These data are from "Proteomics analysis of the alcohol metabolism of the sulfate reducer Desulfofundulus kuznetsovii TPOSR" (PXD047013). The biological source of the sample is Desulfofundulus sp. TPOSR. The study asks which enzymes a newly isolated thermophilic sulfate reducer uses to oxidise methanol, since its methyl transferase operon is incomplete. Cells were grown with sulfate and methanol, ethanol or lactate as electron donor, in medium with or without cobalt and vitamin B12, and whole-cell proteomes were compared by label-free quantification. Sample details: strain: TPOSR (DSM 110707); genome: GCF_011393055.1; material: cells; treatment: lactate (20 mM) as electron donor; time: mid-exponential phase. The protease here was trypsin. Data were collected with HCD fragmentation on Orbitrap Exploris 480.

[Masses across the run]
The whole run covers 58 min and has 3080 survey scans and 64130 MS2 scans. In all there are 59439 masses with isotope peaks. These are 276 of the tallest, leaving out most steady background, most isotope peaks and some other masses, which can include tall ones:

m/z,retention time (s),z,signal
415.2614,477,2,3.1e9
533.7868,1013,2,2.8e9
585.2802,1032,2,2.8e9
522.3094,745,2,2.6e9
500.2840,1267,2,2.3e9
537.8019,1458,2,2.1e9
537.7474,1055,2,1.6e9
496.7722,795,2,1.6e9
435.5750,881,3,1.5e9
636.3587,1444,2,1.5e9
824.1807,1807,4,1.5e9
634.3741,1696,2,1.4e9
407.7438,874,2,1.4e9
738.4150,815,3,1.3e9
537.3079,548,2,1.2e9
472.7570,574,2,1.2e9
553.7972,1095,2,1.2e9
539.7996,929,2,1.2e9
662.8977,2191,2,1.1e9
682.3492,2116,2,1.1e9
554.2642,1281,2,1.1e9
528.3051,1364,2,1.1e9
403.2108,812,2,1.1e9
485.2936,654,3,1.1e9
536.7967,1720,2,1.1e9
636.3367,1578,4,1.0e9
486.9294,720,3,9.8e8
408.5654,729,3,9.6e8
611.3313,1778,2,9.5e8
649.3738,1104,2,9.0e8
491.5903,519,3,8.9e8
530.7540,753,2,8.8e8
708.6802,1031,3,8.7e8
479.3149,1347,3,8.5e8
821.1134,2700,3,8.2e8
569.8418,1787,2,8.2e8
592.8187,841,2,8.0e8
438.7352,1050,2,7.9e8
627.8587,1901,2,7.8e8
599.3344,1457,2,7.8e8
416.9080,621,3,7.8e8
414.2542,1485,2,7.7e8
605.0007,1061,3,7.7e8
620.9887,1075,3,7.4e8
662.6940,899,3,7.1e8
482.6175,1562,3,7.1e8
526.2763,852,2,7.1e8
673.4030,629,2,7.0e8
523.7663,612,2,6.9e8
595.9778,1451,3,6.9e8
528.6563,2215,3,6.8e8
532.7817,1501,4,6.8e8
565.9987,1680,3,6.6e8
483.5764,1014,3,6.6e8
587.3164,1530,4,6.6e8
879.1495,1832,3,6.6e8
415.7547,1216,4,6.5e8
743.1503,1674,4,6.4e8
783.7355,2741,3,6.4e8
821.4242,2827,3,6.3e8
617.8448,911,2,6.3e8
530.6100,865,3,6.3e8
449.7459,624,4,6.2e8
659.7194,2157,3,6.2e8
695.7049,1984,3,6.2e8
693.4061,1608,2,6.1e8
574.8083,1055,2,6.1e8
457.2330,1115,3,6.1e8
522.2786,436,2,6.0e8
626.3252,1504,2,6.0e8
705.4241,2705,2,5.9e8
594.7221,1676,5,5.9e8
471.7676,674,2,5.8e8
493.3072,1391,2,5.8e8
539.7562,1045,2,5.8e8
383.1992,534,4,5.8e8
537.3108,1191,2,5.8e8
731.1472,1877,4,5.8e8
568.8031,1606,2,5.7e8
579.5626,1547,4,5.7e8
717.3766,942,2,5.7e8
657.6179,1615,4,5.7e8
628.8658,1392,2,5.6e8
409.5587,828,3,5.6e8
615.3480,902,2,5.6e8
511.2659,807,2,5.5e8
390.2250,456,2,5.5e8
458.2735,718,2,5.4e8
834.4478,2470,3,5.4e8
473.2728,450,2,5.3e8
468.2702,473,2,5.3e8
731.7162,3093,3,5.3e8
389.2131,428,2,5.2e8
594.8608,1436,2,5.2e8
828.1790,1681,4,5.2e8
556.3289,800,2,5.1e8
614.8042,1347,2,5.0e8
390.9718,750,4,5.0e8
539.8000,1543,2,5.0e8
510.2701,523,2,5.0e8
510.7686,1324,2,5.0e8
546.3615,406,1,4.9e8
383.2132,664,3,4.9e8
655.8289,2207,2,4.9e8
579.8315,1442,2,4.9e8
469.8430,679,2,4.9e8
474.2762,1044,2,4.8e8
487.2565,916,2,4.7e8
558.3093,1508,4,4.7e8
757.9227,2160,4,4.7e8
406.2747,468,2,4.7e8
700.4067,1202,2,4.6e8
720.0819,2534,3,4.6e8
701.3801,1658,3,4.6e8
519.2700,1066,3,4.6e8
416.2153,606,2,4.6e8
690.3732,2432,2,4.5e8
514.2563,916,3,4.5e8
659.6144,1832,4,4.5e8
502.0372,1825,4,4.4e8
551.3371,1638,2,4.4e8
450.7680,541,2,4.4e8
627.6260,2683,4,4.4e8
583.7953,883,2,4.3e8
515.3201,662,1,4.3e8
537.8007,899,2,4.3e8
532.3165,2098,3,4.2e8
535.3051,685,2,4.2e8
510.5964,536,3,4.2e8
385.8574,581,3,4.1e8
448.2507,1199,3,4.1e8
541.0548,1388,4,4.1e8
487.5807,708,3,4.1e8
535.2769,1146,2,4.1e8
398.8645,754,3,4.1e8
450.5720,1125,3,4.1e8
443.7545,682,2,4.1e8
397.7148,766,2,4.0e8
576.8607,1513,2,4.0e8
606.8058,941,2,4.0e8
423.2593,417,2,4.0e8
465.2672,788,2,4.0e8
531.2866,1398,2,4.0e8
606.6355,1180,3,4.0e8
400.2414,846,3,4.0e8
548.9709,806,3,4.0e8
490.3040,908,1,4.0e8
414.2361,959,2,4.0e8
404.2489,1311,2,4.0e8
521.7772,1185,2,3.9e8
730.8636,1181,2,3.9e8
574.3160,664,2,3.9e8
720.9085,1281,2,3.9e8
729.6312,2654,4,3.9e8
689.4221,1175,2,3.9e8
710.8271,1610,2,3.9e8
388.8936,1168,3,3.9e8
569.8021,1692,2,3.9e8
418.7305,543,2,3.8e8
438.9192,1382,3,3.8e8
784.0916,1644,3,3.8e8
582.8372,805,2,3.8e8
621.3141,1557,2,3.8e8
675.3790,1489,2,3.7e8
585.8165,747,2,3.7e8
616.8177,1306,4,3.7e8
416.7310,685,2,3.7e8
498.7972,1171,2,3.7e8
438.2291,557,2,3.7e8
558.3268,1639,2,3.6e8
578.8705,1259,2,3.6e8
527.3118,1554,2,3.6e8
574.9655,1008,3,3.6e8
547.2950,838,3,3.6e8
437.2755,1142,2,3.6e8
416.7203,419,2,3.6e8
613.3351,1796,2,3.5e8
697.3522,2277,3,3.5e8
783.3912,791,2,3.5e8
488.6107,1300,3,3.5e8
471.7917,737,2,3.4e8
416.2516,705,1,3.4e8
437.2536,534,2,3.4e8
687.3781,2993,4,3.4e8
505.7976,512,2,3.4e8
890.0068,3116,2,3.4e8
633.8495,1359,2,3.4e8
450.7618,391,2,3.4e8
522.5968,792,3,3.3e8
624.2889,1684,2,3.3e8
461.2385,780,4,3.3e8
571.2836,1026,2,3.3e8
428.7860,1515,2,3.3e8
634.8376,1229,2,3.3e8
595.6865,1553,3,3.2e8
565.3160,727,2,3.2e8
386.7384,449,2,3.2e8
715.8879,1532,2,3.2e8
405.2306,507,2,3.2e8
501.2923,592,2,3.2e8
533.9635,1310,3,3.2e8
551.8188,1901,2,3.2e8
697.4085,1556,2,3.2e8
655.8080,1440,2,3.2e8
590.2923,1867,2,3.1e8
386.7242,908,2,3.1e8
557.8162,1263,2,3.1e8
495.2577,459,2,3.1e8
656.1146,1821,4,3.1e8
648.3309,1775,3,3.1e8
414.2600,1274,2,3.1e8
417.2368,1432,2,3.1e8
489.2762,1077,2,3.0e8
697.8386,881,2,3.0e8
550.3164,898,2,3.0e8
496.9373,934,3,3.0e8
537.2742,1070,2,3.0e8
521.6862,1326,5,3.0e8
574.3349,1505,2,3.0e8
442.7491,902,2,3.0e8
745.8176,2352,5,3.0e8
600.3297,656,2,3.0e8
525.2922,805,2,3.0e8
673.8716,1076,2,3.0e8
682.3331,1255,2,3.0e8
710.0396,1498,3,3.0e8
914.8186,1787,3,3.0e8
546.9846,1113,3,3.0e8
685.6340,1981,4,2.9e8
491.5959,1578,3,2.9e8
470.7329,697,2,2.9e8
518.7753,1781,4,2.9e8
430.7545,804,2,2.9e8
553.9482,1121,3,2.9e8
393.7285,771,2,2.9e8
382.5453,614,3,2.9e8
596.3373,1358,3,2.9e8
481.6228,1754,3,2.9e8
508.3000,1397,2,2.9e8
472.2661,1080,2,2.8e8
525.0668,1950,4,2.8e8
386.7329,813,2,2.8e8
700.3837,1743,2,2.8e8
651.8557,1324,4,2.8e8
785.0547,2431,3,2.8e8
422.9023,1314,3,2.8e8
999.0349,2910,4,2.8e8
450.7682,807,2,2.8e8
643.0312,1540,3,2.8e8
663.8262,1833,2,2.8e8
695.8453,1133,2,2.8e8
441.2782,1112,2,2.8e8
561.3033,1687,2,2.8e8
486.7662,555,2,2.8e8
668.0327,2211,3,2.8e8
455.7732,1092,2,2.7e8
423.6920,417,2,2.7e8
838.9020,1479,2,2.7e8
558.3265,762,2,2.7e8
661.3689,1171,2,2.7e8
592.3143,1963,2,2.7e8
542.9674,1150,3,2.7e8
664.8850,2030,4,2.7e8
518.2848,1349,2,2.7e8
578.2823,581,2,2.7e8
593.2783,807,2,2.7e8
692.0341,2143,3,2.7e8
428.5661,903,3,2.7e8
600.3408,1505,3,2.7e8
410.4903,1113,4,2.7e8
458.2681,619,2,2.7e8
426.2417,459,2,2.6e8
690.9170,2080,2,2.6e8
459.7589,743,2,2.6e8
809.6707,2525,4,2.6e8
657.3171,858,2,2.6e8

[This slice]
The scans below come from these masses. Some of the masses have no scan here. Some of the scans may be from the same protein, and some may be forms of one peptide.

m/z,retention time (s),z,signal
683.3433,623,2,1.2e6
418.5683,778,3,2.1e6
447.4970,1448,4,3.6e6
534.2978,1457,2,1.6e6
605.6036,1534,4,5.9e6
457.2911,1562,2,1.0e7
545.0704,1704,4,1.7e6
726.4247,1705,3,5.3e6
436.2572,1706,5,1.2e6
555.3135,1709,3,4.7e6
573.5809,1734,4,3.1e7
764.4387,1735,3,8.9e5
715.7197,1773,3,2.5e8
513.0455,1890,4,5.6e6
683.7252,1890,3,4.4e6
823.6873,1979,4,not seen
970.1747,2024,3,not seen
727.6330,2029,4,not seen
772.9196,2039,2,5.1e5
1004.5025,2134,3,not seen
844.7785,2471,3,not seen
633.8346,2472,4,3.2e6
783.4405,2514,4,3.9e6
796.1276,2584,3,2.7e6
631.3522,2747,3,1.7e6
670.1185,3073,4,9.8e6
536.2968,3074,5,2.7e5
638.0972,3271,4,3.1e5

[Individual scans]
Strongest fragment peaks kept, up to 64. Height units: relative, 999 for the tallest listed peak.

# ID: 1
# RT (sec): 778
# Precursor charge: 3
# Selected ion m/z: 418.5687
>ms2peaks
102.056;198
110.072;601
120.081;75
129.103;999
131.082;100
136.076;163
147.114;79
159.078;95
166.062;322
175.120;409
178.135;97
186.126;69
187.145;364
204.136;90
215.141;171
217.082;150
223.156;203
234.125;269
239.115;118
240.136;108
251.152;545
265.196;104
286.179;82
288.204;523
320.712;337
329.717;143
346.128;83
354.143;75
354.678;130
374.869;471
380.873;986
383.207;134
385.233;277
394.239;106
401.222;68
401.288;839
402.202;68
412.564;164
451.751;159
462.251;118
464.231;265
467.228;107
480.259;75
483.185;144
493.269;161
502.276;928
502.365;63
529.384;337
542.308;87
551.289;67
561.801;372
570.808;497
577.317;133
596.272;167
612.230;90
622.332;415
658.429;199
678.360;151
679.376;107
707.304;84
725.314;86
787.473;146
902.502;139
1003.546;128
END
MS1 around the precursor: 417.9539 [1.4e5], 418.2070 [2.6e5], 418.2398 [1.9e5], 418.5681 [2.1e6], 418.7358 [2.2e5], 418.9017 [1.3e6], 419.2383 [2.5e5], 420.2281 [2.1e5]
Ranked matches:
1. LHTDEEKILR, probability 99%
Peak assignments: {"imm E": 102.056, "imm H": 110.072, "y1": 175.120, "int. TD": 217.082, "a2": 223.156, "int. HT": 239.115, "b2": 251.152, "y4++": 265.196, "y2": 288.204, "y5-H2O++": 320.712, "y5++": 329.717, "int. TDE": 346.128, "int. HTD": 354.143, "y9+++": 380.873, "y6-H2O++": 385.233, "y6++": 394.239, "y3": 401.288, "p-H2O+++": 412.564, "y7++": 451.751, "b4": 467.228, "int. HTDE": 483.185, "y8-H2O++": 493.269, "y8++": 502.276, "y4": 529.384, "y9-H2O++": 561.801, "y9++": 570.808, "b5": 596.272, "y5": 658.429, "b6-H2O": 707.304, "b6": 725.314, "y6": 787.473, "y7": 902.502, "y8": 1003.546}

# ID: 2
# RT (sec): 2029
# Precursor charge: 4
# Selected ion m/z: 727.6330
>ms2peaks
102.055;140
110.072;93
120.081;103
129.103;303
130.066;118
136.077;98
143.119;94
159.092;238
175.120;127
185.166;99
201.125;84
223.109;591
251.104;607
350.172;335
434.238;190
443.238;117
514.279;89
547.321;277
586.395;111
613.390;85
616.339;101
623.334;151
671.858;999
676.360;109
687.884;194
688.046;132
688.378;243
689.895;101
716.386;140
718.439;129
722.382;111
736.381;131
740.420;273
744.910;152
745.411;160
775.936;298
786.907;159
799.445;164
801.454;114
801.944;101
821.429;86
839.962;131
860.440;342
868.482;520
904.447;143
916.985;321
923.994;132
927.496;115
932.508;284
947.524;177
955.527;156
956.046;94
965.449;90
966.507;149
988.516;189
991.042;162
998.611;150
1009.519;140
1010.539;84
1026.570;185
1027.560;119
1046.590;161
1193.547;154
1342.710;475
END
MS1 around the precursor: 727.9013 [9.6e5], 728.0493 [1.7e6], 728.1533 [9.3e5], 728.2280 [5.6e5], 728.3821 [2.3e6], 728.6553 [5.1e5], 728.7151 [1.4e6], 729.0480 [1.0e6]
Ranked matches:
1. AGDIIHDQDVEILNPDLHIATLAPNGR, probability 90%
Peak assignments: {"imm E": 102.055, "imm H": 110.072, "y1": 175.120, "y4": 443.238, "y5": 514.279, "y13++": 687.884, "y14-NH3++": 736.381, "y14++": 744.910, "y14++ 13C": 745.411, "y8": 799.445, "y15++": 801.454, "b9": 965.449, "b11": 1193.547}

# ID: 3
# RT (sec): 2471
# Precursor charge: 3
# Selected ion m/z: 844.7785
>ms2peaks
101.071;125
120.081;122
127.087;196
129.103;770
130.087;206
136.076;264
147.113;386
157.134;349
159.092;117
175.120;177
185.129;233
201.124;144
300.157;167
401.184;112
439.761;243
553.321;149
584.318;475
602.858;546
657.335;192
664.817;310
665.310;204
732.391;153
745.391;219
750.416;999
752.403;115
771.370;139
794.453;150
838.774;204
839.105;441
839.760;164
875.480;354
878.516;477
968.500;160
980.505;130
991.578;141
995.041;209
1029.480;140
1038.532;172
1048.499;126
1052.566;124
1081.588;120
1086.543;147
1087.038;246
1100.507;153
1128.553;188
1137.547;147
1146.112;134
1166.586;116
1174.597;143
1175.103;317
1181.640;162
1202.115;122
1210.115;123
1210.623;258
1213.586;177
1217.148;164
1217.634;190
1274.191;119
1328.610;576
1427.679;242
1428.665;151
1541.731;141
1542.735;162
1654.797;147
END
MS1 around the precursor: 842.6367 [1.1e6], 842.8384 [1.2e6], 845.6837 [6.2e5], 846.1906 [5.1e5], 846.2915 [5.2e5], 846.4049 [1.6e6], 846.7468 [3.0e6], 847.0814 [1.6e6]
Ranked matches:
1. LADEDWDRVLDVNLKGAFNTIK, probability 99%
Peak assignments: {"imm F": 120.081, "y1-H2O": 129.103, "y1-NH3": 130.087, "y1": 147.113, "a2": 157.134, "imm W": 159.092, "b2": 185.129, "b3": 300.157, "y8++": 439.761, "y10++": 553.321, "y11++": 602.858, "b11++": 664.817, "y7-H2O": 732.391, "y7": 750.416, "b13++": 771.370, "p-H2O+++": 838.774, "p-NH3+++": 839.105, "y8": 878.516, "y9": 991.578, "y17++": 995.041, "y18++": 1052.566, "b19++": 1086.543, "b19++ 13C": 1087.038, "b9": 1100.507, "b20-NH3++": 1128.553, "y20++": 1174.597, "y20++ 13C": 1175.103, "y21++": 1210.115, "y21++ 13C": 1210.623, "b10": 1213.586, "b11": 1328.610, "b12": 1427.679, "b13": 1541.731, "b13 13C": 1542.735, "b14": 1654.797}

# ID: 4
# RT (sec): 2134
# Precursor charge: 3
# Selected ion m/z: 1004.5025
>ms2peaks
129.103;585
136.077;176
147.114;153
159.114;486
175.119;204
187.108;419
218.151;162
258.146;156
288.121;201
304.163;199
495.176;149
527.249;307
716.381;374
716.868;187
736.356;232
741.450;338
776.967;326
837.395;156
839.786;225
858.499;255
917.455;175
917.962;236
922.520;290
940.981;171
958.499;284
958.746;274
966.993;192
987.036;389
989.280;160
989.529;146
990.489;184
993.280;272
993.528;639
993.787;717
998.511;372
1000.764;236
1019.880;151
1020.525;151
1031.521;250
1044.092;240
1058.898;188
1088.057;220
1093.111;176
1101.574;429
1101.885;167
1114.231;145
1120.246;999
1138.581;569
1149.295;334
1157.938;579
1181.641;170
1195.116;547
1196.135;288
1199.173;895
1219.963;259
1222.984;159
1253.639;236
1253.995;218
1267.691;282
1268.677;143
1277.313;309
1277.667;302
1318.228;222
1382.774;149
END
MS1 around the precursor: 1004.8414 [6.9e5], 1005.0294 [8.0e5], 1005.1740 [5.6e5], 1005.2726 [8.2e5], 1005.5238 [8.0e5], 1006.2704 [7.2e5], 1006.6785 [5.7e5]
Ranked matches:
1. TDYDKLTLEVWTDGSIRPDEATSLSAK, probability 90%
Peak assignments: {"y1-H2O": 129.103, "imm Y": 136.077, "y1": 147.114, "y2": 218.151, "b4": 495.176, "y14++": 716.381, "b6": 736.356, "y17++": 917.455, "y17++ 13C": 917.962, "y18++": 966.993, "p-H2O+++": 998.511, "y19++": 1031.521, "y20++": 1088.057, "y21++": 1138.581, "y22++": 1195.116}

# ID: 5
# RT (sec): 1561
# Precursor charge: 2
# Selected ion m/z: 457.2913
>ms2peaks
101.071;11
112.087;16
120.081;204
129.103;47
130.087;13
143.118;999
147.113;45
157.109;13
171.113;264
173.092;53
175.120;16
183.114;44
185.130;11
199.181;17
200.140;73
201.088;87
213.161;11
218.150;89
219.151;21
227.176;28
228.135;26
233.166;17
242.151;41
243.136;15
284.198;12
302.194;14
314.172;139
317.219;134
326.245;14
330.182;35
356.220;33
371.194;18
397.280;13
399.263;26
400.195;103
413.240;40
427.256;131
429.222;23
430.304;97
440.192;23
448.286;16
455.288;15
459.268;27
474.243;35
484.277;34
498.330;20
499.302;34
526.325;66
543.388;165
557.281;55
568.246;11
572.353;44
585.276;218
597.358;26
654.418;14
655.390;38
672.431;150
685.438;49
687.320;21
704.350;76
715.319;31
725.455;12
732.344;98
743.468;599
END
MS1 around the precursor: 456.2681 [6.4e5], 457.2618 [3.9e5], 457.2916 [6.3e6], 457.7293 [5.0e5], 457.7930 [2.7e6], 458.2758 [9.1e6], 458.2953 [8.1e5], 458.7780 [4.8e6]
Ranked matches:
1. GIAEIIVAK, probability 99%
Peak assignments: {"y1-H2O": 129.103, "y1-NH3": 130.087, "a2": 143.118, "y1": 147.113, "b2": 171.113, "int. AE-CO": 173.092, "int. IA": 185.130, "int. II-CO": 199.181, "y2-H2O": 200.140, "int. AE": 201.088, "int. IV": 213.161, "y2": 218.150, "y2 13C": 219.151, "int. II": 227.176, "b3": 242.151, "int. EI": 243.136, "int. IVA": 284.198, "int. IAE": 314.172, "y3": 317.219, "int. IIV": 326.245, "int. EII": 356.220, "b4": 371.194, "int. IIVA": 397.280, "int. IAEI": 427.256, "y4": 430.304, "p-H2O++": 448.286, "int. EIIV": 455.288, "b5": 484.277, "y5": 543.388, "b6": 597.358, "y6-H2O": 654.418, "y6": 672.431, "y7-H2O": 725.455, "y7": 743.468}

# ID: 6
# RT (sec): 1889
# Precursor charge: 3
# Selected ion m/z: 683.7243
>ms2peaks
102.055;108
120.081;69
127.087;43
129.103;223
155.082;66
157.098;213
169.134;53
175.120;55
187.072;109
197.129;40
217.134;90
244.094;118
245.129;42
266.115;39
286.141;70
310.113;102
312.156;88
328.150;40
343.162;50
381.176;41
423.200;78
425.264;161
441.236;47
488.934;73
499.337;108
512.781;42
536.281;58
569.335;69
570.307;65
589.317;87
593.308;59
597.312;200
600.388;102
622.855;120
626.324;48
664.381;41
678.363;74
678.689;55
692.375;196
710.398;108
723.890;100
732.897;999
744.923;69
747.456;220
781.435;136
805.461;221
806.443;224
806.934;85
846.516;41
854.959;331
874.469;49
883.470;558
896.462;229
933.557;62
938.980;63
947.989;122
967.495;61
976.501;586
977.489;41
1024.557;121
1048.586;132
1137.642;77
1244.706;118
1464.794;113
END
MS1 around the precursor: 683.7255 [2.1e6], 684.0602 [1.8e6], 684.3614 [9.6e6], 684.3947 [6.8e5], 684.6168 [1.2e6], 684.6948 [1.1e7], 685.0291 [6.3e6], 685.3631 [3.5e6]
Ranked matches:
1. GDHIIGVIPVDSVFTPVRK, probability 99%
Peak assignments: {"imm F": 120.081, "y1-H2O": 129.103, "b3": 310.113, "int. PVD": 312.156, "b4": 423.200, "y4": 499.337, "b5": 536.281, "b6": 593.308, "y5": 600.388, "y11++": 622.855, "a7": 664.381, "b7": 692.375, "y6": 747.456, "b8": 805.461, "y7": 846.516, "y8": 933.557, "y9": 1048.586, "y11": 1244.706}

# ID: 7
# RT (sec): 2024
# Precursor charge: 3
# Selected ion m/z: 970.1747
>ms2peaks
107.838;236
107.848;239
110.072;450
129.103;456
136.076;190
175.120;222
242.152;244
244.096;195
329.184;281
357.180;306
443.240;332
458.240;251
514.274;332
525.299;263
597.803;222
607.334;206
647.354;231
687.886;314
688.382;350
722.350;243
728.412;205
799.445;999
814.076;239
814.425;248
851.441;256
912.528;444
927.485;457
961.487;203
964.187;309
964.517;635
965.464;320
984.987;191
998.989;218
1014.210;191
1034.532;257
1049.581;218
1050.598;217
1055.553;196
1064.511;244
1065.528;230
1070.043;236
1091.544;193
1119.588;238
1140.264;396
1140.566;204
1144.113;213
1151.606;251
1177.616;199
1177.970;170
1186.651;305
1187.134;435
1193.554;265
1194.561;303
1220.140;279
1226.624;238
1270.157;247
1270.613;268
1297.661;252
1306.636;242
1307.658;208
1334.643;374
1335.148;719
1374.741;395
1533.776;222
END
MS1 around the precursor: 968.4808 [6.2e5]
Compared with scan 2, this peptide measures about 1.00 Da heavier. Shared peaks include that scan's b11, y1, y4, y5, y8 and y13++.
Ranked matches:
1. AGDIIHDQDVEILN[Deamidated]PDLHIATLAPNGR, probability 55%
2. AGDIIHDQDVEILNPDLHIATLAPNGR isolated at M+1, probability 35%
A deamidated peptide is hard to tell from a heavier isotope of the unmodified one.
Peak assignments under the best match: {"imm H": 110.072, "y1": 175.120, "b3": 244.096, "a4": 329.184, "b4": 357.180, "y4": 443.240, "y5": 514.274, "y10++": 525.299, "b6": 607.334, "int. PDLHIA": 647.354, "y13++": 687.886, "y13++ 13C": 688.382, "b7": 722.350, "y7": 728.412, "y8": 799.445, "y9": 912.528, "y25+++": 927.485, "b18++": 998.989, "y10": 1049.581, "b19++": 1055.553, "b10": 1064.511, "y21++": 1151.606, "b11": 1193.554, "b11 13C": 1194.561, "y22++": 1220.140, "b12": 1306.636, "y13": 1374.741}

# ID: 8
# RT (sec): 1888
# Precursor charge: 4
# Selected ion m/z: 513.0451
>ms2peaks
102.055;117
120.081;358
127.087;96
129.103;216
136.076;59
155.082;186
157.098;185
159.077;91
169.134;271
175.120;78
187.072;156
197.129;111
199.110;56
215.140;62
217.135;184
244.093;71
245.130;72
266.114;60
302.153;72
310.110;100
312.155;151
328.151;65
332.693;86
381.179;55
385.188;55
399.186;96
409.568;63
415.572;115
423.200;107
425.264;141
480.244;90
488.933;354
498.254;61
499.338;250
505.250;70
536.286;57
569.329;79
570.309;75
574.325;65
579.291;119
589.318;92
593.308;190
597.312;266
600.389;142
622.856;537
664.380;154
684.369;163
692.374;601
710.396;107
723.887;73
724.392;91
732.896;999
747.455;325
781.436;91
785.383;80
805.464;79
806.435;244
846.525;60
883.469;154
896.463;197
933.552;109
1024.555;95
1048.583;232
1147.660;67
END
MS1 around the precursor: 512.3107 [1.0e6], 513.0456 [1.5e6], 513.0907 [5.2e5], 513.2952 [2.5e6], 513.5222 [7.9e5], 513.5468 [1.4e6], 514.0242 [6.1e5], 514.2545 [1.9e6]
The same neutral mass as scan 6, in a different charge state and at about the same time. Recurring here: scan 6's b8, y4, y5, y6, y7, y8, y9 and y11++.
Ranked matches:
1. GDHIIGVIPVDSVFTPVRK, probability 99%
Peak assignments: {"imm F": 120.081, "y1-H2O": 129.103, "int. PVD": 312.155, "y11+++": 415.572, "b4": 423.200, "int. PVDSV": 498.254, "y4": 499.338, "b5": 536.286, "y10++": 574.325, "b6": 593.308, "y5": 600.389, "y11++": 622.856, "a7": 664.380, "b7": 692.374, "y6": 747.455, "b8": 805.464, "y7": 846.525, "y8": 933.552, "y9": 1048.583, "y10": 1147.660}

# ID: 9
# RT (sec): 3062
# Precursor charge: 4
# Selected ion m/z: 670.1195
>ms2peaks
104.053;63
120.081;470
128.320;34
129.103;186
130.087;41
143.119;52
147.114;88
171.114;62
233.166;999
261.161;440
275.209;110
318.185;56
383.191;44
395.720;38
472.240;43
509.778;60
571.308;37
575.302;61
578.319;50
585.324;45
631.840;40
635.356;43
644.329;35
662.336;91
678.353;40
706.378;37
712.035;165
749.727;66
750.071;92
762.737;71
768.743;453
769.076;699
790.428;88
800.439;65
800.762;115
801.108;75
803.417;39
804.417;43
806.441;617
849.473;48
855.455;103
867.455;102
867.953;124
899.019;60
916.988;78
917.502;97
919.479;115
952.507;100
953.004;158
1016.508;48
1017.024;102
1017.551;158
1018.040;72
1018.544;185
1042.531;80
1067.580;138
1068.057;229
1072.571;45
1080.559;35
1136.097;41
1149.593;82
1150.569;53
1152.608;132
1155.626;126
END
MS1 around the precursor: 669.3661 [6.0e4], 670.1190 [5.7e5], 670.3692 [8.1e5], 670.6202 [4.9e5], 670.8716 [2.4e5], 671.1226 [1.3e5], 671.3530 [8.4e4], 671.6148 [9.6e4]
Ranked matches:
1. LFIGLTEAVKDVEIMVEKEEEKK, probability 99%
Peak assignments: {"imm M": 104.053, "imm F": 120.081, "y1-H2O": 129.103, "y1-NH3": 130.087, "int. IG-CO": 143.119, "y1": 147.114, "int. IG": 171.114, "a2": 233.166, "b2": 261.161, "y2": 275.209, "int. FIG": 318.185, "y6++": 395.720, "int. KDVE": 472.240, "y8++": 509.778, "y9++": 575.302, "b11-H2O++": 585.324, "y10++": 631.840, "b12-NH3++": 635.356, "y5-H2O": 644.329, "y5": 662.336, "y17+++": 678.353, "y18+++": 712.035, "y19+++": 749.727, "y20+++": 768.743, "y20+++ 13C": 769.076, "y6": 790.428, "y13++": 803.417, "y21+++": 806.441, "y22+++": 855.455, "y14++": 867.455, "y14++ 13C": 867.953, "y15++": 916.988, "y7": 919.479, "y16++": 952.507, "y16++ 13C": 953.004, "y17++": 1017.024, "y8": 1018.544, "y9": 1149.593, "y20++": 1152.608}

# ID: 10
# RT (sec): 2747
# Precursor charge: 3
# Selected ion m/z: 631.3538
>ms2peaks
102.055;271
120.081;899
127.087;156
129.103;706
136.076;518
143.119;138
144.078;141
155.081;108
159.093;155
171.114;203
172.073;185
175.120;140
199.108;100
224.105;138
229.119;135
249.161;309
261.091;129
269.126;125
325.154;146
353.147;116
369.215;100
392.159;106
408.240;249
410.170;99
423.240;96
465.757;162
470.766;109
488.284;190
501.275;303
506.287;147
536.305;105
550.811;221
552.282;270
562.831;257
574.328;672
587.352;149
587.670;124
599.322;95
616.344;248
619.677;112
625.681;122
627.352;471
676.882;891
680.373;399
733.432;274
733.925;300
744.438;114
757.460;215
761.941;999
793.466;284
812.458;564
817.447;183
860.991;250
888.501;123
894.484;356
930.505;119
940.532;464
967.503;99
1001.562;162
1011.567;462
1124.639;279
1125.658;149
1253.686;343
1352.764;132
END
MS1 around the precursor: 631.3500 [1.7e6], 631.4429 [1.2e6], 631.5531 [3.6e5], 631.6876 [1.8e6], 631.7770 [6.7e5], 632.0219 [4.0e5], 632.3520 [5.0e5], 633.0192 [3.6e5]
Ranked matches:
1. NGPTGLVELAFLKEFTR, probability 90%
Peak assignments: {"imm E": 102.055, "imm F": 120.081, "int. GP-CO": 127.087, "int. GL-CO": 143.119, "a2": 144.078, "int. GP": 155.081, "int. GL": 171.114, "b2": 172.073, "y1": 175.120, "int. PT": 199.108, "int. VE": 229.119, "b3": 269.126, "b4-NH3": 353.147, "int. PTGL": 369.215, "b5-NH3": 410.170, "y3": 423.240, "y7++": 470.766, "y8++": 506.287, "y4": 552.282, "y9++": 562.831, "y15+++": 574.328, "p-NH3+++": 625.681, "y10++": 627.352, "y11++": 676.882, "y5": 680.373, "y12++": 733.432, "y13++": 761.941, "y6": 793.466, "y14++": 812.458, "y15++": 860.991, "y7": 940.532, "y8": 1011.567, "y9": 1124.639, "y10": 1253.686, "y11": 1352.764}

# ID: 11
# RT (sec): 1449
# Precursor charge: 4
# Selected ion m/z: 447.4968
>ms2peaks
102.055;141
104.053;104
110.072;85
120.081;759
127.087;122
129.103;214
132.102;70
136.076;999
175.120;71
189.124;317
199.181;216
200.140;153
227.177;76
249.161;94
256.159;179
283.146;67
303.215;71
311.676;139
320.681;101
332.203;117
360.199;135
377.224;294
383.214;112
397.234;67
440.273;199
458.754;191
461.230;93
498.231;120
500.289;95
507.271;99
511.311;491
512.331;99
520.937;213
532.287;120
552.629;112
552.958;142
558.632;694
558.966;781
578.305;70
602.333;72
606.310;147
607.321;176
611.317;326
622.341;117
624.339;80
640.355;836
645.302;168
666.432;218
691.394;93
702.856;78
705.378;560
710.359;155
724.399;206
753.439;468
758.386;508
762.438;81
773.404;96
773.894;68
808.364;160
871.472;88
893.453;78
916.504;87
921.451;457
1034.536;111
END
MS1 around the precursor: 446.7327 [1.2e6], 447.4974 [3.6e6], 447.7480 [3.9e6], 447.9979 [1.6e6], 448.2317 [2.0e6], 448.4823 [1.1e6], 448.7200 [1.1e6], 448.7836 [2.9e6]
Ranked matches:
1. LLK[Formyl]PEDFYLEAHRK, probability 80%
Peak assignments: {"imm E": 102.055, "imm H": 110.072, "imm F": 120.081, "y1-H2O": 129.103, "imm Y": 136.076, "a2": 199.181, "b2": 227.177, "y4++": 256.159, "y2": 303.215, "y5-H2O++": 311.676, "y5++": 320.681, "y6++": 377.224, "y3": 440.273, "y7++": 458.754, "y4": 511.311, "y12+++": 520.937, "y8++": 532.287, "y13+++": 558.632, "y13+++ 13C": 558.966, "y5-H2O": 622.341, "y5": 640.355, "y11++": 702.856, "b6": 724.399, "y6": 753.439, "b7": 871.472, "y7": 916.504, "b8": 1034.536}

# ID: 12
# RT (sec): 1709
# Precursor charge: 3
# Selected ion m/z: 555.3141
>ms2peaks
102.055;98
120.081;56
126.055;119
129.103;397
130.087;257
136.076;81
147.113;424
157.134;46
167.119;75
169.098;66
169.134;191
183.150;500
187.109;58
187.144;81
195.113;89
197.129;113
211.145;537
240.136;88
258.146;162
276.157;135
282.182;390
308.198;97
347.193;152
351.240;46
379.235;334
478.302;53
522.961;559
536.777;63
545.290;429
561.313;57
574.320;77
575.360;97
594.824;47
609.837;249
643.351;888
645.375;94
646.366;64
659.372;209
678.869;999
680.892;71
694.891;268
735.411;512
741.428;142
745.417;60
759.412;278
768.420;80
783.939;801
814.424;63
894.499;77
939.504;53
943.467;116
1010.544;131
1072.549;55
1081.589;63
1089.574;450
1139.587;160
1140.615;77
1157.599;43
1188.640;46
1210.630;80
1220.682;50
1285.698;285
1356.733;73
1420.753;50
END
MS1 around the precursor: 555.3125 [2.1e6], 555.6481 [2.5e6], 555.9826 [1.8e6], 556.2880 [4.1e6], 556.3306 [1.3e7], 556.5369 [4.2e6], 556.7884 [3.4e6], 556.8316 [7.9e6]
Ranked matches: no reliable match

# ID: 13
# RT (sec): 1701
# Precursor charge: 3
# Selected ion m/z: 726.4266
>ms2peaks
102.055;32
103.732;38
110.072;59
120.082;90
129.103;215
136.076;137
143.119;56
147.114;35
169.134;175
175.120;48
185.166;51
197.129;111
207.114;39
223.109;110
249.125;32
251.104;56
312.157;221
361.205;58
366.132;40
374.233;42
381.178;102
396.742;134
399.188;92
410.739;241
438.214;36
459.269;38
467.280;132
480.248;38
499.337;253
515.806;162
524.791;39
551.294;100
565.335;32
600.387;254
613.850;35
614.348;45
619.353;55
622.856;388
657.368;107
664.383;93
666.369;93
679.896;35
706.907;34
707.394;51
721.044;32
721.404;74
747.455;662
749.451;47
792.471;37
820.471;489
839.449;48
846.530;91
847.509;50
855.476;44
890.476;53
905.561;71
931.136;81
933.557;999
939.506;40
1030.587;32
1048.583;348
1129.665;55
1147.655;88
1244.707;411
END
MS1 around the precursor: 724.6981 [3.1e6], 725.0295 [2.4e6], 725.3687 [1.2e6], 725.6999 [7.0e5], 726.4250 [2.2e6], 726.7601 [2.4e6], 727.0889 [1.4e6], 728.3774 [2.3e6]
Against scan 8, the neutral mass is about 128.11 Da heavier. Recurring here: that scan's y4, y5, y6, y7, y9 and y10. Moved by the same mass: scan 8's b4 to 551.294 (b5 here), b5 to 664.383 (b6 here), b6 to 721.404 (b7 here), b7 to 820.471 (b8 here), b8 to 933.557 (b9 here).
Ranked matches:
1. KGDHIIGVIPVDSVFTPVRK, probability 99%
Peak assignments: {"imm H": 110.072, "imm F": 120.082, "y1-H2O": 129.103, "y1": 147.114, "int. PV-CO": 169.134, "int. PV": 197.129, "int. FT": 249.125, "int. PVD": 312.157, "b7++": 361.205, "y6++": 374.233, "int. PVDS": 399.188, "b8++": 410.739, "b4": 438.214, "b9++": 467.280, "y4": 499.337, "b10++": 515.806, "y9++": 524.791, "b5": 551.294, "b11++": 565.335, "y5": 600.387, "b12-H2O++": 613.850, "b12-NH3++": 614.348, "b12++": 622.856, "b13-H2O++": 657.368, "b6": 664.383, "b13++": 666.369, "b14-H2O++": 706.907, "b14-NH3++": 707.394, "b7": 721.404, "y6": 747.455, "a8": 792.471, "b8": 820.471, "y7": 846.530, "a9": 905.561, "b9": 933.557, "y9": 1048.583, "b11": 1129.665, "y10": 1147.655, "b12": 1244.707}

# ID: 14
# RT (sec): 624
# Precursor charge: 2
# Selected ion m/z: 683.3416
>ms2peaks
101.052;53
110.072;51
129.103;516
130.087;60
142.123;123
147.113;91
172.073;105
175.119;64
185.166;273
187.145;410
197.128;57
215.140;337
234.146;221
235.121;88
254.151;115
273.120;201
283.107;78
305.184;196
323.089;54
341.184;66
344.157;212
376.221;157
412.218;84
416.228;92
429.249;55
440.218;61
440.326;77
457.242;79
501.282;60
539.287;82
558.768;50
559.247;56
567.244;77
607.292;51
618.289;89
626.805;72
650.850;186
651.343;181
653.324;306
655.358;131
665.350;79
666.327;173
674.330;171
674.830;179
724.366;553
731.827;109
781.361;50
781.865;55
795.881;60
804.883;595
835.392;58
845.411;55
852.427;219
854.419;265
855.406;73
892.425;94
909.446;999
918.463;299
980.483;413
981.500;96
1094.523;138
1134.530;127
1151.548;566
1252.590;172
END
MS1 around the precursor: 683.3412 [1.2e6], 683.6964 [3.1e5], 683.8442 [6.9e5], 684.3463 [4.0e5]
Ranked matches:
1. ITGNAGQANYAASK, probability 70%
2. LTGNAGQANYAASK, probability 30%
These differ only by I and L, which have the same mass.
Peak assignments under the best match: {"y1-H2O": 129.103, "y1-NH3": 130.087, "y1": 147.113, "int. GN": 172.073, "a2": 187.145, "b2-H2O": 197.128, "b2": 215.140, "y2": 234.146, "b3-H2O": 254.151, "int. TGN": 273.120, "y3": 305.184, "int. TGNA": 344.157, "y4": 376.221, "a5": 429.249, "b5-NH3": 440.218, "b5": 457.242, "y5": 539.287, "y13-NH3++": 618.289, "y13++": 626.805, "y6": 653.324, "p-NH3++": 674.830, "y7": 724.366, "y8-NH3": 835.392, "y8": 852.427, "y9-NH3": 892.425, "y9": 909.446, "y10": 980.483, "y11": 1094.523, "y12-NH3": 1134.530, "y12": 1151.548, "y13": 1252.590}

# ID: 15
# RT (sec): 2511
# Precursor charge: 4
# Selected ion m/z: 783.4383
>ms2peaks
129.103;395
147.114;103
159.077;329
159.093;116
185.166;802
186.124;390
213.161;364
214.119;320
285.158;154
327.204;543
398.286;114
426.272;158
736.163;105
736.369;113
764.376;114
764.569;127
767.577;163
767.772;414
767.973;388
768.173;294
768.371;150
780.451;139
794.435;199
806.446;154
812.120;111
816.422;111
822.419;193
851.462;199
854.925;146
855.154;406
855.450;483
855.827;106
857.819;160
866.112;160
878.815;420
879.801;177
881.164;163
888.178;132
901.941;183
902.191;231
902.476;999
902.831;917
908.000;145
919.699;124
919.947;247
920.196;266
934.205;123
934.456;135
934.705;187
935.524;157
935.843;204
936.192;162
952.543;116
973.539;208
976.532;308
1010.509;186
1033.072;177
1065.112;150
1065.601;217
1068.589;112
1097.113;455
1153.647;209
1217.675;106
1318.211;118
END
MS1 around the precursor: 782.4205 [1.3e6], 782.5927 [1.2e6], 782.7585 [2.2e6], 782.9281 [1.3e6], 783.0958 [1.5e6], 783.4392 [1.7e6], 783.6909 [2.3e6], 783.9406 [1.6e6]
Ranked matches:
1. LVNVAAEQLGALHILVNNAGITRDNLVM[Oxidation]R, probability 90%
Peak assignments: {"a2": 185.166, "b2": 213.161, "int. NVA": 285.158, "b3": 327.204, "b4": 426.272, "y13-H2O++": 736.369, "y22+++": 812.120, "y15++": 851.462, "y24+++": 878.815, "y16++": 908.000, "b18++": 935.524, "y27+++": 973.539, "y17++": 976.532, "y18++": 1033.072, "y20-CH4SO++": 1065.112, "y19++": 1068.589, "y20++": 1097.113, "y21++": 1153.647, "y22++": 1217.675}

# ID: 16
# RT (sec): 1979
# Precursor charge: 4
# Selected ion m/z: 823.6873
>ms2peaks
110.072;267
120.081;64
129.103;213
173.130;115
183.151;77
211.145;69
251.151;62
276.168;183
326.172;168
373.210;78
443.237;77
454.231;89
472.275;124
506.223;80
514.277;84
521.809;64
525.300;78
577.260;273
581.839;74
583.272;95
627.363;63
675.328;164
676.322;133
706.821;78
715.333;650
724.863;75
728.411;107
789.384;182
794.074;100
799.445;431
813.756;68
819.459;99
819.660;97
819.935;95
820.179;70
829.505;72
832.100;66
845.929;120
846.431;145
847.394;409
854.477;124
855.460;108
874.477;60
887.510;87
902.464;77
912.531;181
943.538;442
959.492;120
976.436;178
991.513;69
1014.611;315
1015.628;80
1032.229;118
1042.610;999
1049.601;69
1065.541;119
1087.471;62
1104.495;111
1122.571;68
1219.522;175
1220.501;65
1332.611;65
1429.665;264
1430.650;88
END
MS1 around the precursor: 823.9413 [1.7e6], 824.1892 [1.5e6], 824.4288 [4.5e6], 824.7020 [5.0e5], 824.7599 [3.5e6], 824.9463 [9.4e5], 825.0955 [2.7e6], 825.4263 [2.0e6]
Relative to scan 2, this peptide measures about 384.22 Da heavier. Recurring here: scan 2's y4, y5 and y8.
Ranked matches:
1. EVRAGDIIHDQDVEILNPDLHIATLAPNGR, probability 99%
Peak assignments: {"imm H": 110.072, "int. PDL": 326.172, "y4": 443.237, "y5": 514.277, "y10++": 525.300, "y11++": 581.839, "y6": 627.363, "b12++": 675.328, "b13++": 724.863, "y7": 728.411, "b14++": 789.384, "b21+++": 794.074, "y8": 799.445, "b15++": 845.929, "b15++ 13C": 846.431, "b8": 854.477, "b16++": 902.464, "y9": 912.531, "b17++": 959.492, "y10": 1049.601, "b19++": 1065.541, "b12-NH3": 1332.611}

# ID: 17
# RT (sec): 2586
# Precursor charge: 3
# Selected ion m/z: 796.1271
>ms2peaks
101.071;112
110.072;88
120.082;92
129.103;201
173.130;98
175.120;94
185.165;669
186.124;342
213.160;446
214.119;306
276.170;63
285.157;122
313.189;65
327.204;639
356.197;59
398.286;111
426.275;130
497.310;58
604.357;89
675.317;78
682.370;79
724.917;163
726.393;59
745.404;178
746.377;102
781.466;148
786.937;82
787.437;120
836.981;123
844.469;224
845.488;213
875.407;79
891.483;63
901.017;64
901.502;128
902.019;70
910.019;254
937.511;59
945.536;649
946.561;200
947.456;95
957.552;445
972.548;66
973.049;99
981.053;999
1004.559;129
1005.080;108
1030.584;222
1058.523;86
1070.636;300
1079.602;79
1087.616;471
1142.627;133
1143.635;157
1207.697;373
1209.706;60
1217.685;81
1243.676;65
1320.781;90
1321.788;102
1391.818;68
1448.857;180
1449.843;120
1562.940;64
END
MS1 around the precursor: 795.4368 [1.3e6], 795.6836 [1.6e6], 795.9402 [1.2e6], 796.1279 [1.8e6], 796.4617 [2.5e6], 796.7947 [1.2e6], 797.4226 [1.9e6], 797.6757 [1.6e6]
Against scan 15, this peptide measures about 744.36 Da lighter. Recurring here: that scan's b2, b3 and b4. Shifted by that mass, divided by the ion's charge: scan 15's y17++ to 604.357 (y11++ here), y20++ to 724.917 (y14++ here), y21++ to 781.466 (y15++ here), y22++ to 845.488 (y16++ here).
Ranked matches:
1. LVNVAAEQLGALHILVNNAGITR, probability 99%
Peak assignments: {"imm Q": 101.071, "imm H": 110.072, "y1": 175.120, "a2": 185.165, "y3-H2O++": 186.124, "b2": 213.160, "int. VN": 214.119, "y2": 276.170, "int. NVA": 285.157, "int. VNV": 313.189, "b3": 327.204, "int. NVAA": 356.197, "b4": 426.275, "b5": 497.310, "y11++": 604.357, "y14++": 724.917, "y7": 745.404, "y15++": 781.466, "y16-NH3++": 836.981, "y8": 844.469, "y16++": 845.488, "y17-H2O++": 901.017, "y17-NH3++": 901.502, "y17++": 910.019, "y18++": 945.536, "y9": 957.552, "y19-NH3++": 972.548, "y19-NH3++ 13C": 973.049, "y19++": 981.053, "y20++": 1030.584, "y10": 1070.636, "y21++": 1087.616, "y11": 1207.697, "y12": 1320.781, "y12 13C": 1321.788, "y13": 1391.818}

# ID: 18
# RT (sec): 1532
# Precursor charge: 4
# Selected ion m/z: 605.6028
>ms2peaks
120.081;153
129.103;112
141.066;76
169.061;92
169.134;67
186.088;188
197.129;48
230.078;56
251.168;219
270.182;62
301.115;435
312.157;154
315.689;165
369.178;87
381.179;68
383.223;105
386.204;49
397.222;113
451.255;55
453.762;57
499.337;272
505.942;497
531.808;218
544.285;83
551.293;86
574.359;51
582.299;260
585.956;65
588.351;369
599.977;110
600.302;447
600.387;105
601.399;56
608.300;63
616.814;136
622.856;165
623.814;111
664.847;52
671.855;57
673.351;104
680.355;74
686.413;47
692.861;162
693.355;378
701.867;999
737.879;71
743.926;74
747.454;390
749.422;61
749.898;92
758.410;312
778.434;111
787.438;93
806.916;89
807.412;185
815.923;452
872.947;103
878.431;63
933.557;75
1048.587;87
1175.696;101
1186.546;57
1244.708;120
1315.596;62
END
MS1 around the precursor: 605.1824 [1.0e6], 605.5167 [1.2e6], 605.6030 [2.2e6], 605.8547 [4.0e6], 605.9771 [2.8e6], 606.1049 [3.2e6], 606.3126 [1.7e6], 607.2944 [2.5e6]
Relative to scan 13, this peptide measures about 242.12 Da heavier. The peaks in common include that scan's y4, y5, y6 and y9. Shifted by that mass, divided by the ion's charge: scan 13's b8++ to 531.808 (b10++ here), b9 to 1175.696 (b11 here), b9++ to 588.351 (b11++ here), b11++ to 686.413 (b13++ here), b12++ to 743.926 (b14++ here).
Ranked matches:
1. NKKGDHIIGVIPVDSVFTPVRK, probability 99%
Peak assignments: {"imm F": 120.081, "y1-H2O": 129.103, "int. IGV": 270.182, "int. PVD": 312.157, "y10+++": 383.223, "b7++": 397.222, "b8++": 453.762, "y4": 499.337, "b10++": 531.808, "b11++": 588.351, "y5": 600.387, "y11++": 622.856, "b6": 680.355, "b13++": 686.413, "b14++": 743.926, "y6": 747.454, "b15-H2O++": 778.434, "b15++": 787.438, "y8": 933.557, "y9": 1048.587, "b11": 1175.696, "y11": 1244.708}

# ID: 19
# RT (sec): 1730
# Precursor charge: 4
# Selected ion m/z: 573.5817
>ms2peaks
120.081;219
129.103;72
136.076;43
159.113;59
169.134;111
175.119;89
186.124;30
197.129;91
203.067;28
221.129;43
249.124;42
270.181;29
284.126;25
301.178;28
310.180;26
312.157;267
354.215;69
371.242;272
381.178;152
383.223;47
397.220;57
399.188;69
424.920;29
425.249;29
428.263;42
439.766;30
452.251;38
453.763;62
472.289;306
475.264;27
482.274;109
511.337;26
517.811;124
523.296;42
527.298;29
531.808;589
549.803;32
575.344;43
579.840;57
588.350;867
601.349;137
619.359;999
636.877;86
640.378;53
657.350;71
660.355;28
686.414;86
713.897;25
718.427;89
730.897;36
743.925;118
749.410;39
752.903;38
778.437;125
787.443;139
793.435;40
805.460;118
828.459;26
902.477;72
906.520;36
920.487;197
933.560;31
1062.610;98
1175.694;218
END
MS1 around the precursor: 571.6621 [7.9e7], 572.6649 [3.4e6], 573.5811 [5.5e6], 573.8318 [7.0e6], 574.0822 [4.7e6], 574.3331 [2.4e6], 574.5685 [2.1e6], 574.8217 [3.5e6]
Against scan 18, this peptide measures about 128.08 Da lighter. The peaks in common include that scan's b7++, b8++, b10++, b11, b11++, b13++, b14++ and b15++. Moved by the same mass: that scan's y6 to 619.359 (y5 here), y8 to 805.460 (y7 here), y9 to 920.487 (y8 here).
Ranked matches:
1. NKKGDHIIGVIPVDSVFTPVR, probability 99%
Peak assignments: {"imm F": 120.081, "int. PV-CO": 169.134, "y1": 175.119, "b3++": 186.124, "int. PV": 197.129, "int. DS": 203.067, "int. FT-CO": 221.129, "int. FT": 249.124, "int. IGV": 270.181, "y5-H2O++": 301.178, "y5++": 310.180, "int. PVD": 312.157, "b3-NH3": 354.215, "b3": 371.242, "b7++": 397.220, "int. PVDS": 399.188, "b12+++": 424.920, "b4": 428.263, "b8++": 453.763, "y4": 472.289, "b9++": 482.274, "b10-NH3++": 523.296, "b10++": 531.808, "y10-H2O++": 549.803, "b11-NH3++": 579.840, "b11++": 588.350, "y5-H2O": 601.349, "y5": 619.359, "b12++": 636.877, "b13++": 686.414, "y6": 718.427, "b14++": 743.925, "b15-H2O++": 778.437, "b15++": 787.443, "b7": 793.435, "y7": 805.460, "b16-NH3++": 828.459, "y8-H2O": 902.477, "b8": 906.520, "y8": 920.487, "b10": 1062.610, "b11": 1175.694}

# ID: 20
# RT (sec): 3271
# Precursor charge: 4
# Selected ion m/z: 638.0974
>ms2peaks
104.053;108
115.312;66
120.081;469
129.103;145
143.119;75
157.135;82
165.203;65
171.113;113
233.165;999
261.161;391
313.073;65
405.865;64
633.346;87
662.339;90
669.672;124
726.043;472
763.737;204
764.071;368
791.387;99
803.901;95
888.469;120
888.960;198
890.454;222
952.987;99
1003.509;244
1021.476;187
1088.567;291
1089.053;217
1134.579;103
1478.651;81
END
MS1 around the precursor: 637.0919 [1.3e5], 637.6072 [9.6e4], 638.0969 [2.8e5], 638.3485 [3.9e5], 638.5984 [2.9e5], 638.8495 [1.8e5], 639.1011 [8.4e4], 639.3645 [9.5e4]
Against scan 9, the neutral mass is about 128.09 Da lighter. Recurring here: that scan's b2. Shifted by that mass, divided by the ion's charge: scan 9's y6 to 662.339 (y5 here), y7 to 791.387 (y6 here), y8 to 890.454 (y7 here), y16++ to 888.469 (y15++ here), y17++ to 952.987 (y16++ here).
Ranked matches:
1. LFIGLTEAVKDVEIMVEKEEEK, probability 90%
Peak assignments: {"imm M": 104.053, "imm F": 120.081, "y1-H2O": 129.103, "int. IG-CO": 143.119, "int. IG": 171.113, "a2": 233.165, "b2": 261.161, "y5": 662.339, "y19+++": 726.043, "y20+++": 763.737, "y20+++ 13C": 764.071, "y6": 791.387, "y15++": 888.469, "y7": 890.454, "y16++": 952.987, "y17++": 1003.509, "y19++": 1088.567, "y9": 1134.579}

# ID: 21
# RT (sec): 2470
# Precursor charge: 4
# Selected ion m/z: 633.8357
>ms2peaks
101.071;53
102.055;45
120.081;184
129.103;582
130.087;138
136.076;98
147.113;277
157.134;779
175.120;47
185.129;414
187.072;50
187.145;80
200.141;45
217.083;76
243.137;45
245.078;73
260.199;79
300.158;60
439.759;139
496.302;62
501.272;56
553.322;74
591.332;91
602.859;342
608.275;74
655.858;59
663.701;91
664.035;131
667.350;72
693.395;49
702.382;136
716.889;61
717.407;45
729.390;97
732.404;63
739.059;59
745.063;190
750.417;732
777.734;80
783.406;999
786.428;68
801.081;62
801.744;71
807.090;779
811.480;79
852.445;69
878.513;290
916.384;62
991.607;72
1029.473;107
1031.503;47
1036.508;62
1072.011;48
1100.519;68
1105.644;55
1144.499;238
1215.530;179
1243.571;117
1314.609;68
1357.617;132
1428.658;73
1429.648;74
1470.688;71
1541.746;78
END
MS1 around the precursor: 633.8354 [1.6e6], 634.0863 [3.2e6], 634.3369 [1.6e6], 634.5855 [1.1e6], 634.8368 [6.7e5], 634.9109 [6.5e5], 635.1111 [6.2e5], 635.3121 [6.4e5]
Same neutral mass as scan 3, at another charge and at about the same time. Recurring here: scan 3's b9, b13, y1, y7, y8, y8++, y10++ and y11++.
Ranked matches:
1. LADEDWDRVLDVNLKGAFNTIK, probability 98%
Peak assignments: {"imm E": 102.055, "imm F": 120.081, "y1-H2O": 129.103, "y1-NH3": 130.087, "y1": 147.113, "a2": 157.134, "b2": 185.129, "int. AD": 187.072, "int. DE-CO": 217.083, "int. DE": 245.078, "y2": 260.199, "b3": 300.158, "y8++": 439.759, "y9++": 496.302, "y10++": 553.322, "y11++": 602.859, "y17+++": 663.701, "y17+++ 13C": 664.035, "y6": 693.395, "y7-H2O": 732.404, "y19+++": 745.063, "y7": 750.417, "y20+++": 783.406, "y21+++": 807.090, "y8": 878.513, "y9": 991.607, "b9": 1100.519, "y10": 1105.644, "b13": 1541.746}

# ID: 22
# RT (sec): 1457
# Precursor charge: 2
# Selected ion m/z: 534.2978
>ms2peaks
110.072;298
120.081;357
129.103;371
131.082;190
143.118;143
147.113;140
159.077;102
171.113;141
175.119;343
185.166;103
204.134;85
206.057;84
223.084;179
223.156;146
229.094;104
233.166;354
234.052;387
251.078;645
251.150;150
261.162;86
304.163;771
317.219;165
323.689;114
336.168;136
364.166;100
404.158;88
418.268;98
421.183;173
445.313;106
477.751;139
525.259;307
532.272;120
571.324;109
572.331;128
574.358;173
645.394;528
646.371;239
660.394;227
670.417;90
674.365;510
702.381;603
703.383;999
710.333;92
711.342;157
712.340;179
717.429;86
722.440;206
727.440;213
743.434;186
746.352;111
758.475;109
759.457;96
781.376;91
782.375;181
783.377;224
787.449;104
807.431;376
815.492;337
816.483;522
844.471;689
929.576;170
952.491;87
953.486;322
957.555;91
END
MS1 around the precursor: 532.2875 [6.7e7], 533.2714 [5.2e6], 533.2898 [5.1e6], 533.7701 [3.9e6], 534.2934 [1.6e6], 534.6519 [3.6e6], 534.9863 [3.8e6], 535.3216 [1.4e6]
Ranked matches:
1. LFM[Oxidation]EITVAK, probability 90%
Peak assignments: {"imm F": 120.081, "y1-H2O": 129.103, "y1": 147.113, "a2": 233.166, "b2": 261.162, "y3": 317.219, "y4": 418.268, "y8++": 477.751, "y6": 660.394, "y7-CH4SO": 743.434, "y7": 807.431}

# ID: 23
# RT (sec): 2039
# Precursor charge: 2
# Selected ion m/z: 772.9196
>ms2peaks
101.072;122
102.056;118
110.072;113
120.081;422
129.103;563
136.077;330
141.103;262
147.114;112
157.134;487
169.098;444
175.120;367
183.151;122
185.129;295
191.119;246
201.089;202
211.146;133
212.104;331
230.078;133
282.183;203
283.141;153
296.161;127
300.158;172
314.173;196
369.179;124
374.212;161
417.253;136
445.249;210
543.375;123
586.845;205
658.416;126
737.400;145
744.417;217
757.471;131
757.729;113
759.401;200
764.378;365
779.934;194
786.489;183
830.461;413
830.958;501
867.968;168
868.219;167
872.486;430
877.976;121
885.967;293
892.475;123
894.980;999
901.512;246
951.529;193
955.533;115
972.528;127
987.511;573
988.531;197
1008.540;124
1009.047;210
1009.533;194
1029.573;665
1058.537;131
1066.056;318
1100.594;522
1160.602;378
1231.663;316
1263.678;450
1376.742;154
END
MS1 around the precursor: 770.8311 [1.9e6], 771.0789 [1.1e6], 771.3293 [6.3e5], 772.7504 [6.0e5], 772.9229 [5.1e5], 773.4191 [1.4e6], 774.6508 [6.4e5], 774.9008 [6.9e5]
Ranked matches:
1. APLYIDDTAILSPR, probability 99%
Peak assignments: {"imm Y": 136.077, "a2": 141.103, "b2": 169.098, "y1": 175.120, "b3": 282.183, "int. PLY": 374.212, "a4": 417.253, "b4": 445.249, "y13++": 737.400, "y7": 757.471, "y8": 872.486, "y9": 987.511, "y10": 1100.594, "y11": 1263.678, "y12": 1376.742}

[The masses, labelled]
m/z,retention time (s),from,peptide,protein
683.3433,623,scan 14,ITGNAGQANYAASK (I or L uncertain),3-oxoacyl-[acyl-carrier-protein] reductase (A0A1M6EL22)
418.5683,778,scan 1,LHTDEEKILR,rpoA
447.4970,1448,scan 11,LLK[Formyl]PEDFYLEAHRK (uncertain),"Replicative DNA helicase (A0A1M6D4N8), if the peptide is right"
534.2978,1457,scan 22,LFM[Oxidation]EITVAK,rpoA
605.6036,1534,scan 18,NKKGDHIIGVIPVDSVFTPVRK,rpoA
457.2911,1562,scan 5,GIAEIIVAK,Replicative DNA helicase (A0A1M6D4N8)
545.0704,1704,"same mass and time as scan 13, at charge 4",KGDHIIGVIPVDSVFTPVRK,rpoA
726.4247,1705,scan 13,KGDHIIGVIPVDSVFTPVRK,rpoA
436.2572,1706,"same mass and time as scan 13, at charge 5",KGDHIIGVIPVDSVFTPVRK,rpoA
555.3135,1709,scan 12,unknown,-
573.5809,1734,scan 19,NKKGDHIIGVIPVDSVFTPVR,rpoA
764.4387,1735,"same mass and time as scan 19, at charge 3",NKKGDHIIGVIPVDSVFTPVR,rpoA
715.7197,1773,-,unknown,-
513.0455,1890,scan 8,GDHIIGVIPVDSVFTPVRK,rpoA
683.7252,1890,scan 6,GDHIIGVIPVDSVFTPVRK,rpoA
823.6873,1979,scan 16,EVRAGDIIHDQDVEILNPDLHIATLAPNGR,rpoA
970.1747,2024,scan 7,AGDIIHDQDVEILN[Deamidated]PDLHIATLAPNGR (uncertain),rpoA
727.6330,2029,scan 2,AGDIIHDQDVEILNPDLHIATLAPNGR,rpoA
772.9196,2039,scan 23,APLYIDDTAILSPR,Replicative DNA helicase (A0A1M6D4N8)
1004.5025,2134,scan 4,TDYDKLTLEVWTDGSIRPDEATSLSAK,rpoA
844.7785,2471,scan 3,LADEDWDRVLDVNLKGAFNTIK,3-oxoacyl-[acyl-carrier-protein] reductase (A0A1M6EL22)
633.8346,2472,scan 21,LADEDWDRVLDVNLKGAFNTIK,3-oxoacyl-[acyl-carrier-protein] reductase (A0A1M6EL22)
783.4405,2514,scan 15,LVNVAAEQLGALHILVNNAGITRDNLVM[Oxidation]R,3-oxoacyl-[acyl-carrier-protein] reductase (A0A1M6EL22)
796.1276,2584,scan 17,LVNVAAEQLGALHILVNNAGITR,3-oxoacyl-[acyl-carrier-protein] reductase (A0A1M6EL22)
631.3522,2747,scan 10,NGPTGLVELAFLKEFTR,Replicative DNA helicase (A0A1M6D4N8)
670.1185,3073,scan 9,LFIGLTEAVKDVEIMVEKEEEKK,rpoA
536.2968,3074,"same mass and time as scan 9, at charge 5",LFIGLTEAVKDVEIMVEKEEEKK,rpoA
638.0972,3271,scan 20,LFIGLTEAVKDVEIMVEKEEEK,rpoA

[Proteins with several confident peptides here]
- Scans 1, 2, 4, 6, 7, 8, 9, 13, 16, 18, 19, 20 and 22: 11 peptides of DNA-directed RNA polymerase subunit alpha (rpoA, A0A1M6GAI9, Desulfofundulus thermosubterraneus). These scans cover residues 89-98, 106-144, 154-175, 189-215 and 223-245 of its 315 residues.
- Scans 3, 14, 15, 17 and 21: 4 peptides of 3-oxoacyl-[acyl-carrier-protein] reductase (SAMN02745219_01234, A0A1M6EL22, Desulfofundulus thermosubterraneus). These scans cover residues 73-123 and 146-159 of its 247 residues.
- Scans 5, 10 and 23: 3 peptides of Replicative DNA helicase (SAMN02745219_00818, A0A1M6D4N8, Desulfofundulus thermosubterraneus). These scans cover residues 282-295, 544-552 and 555-571 of its 585 residues. Scan 11 may belong here too.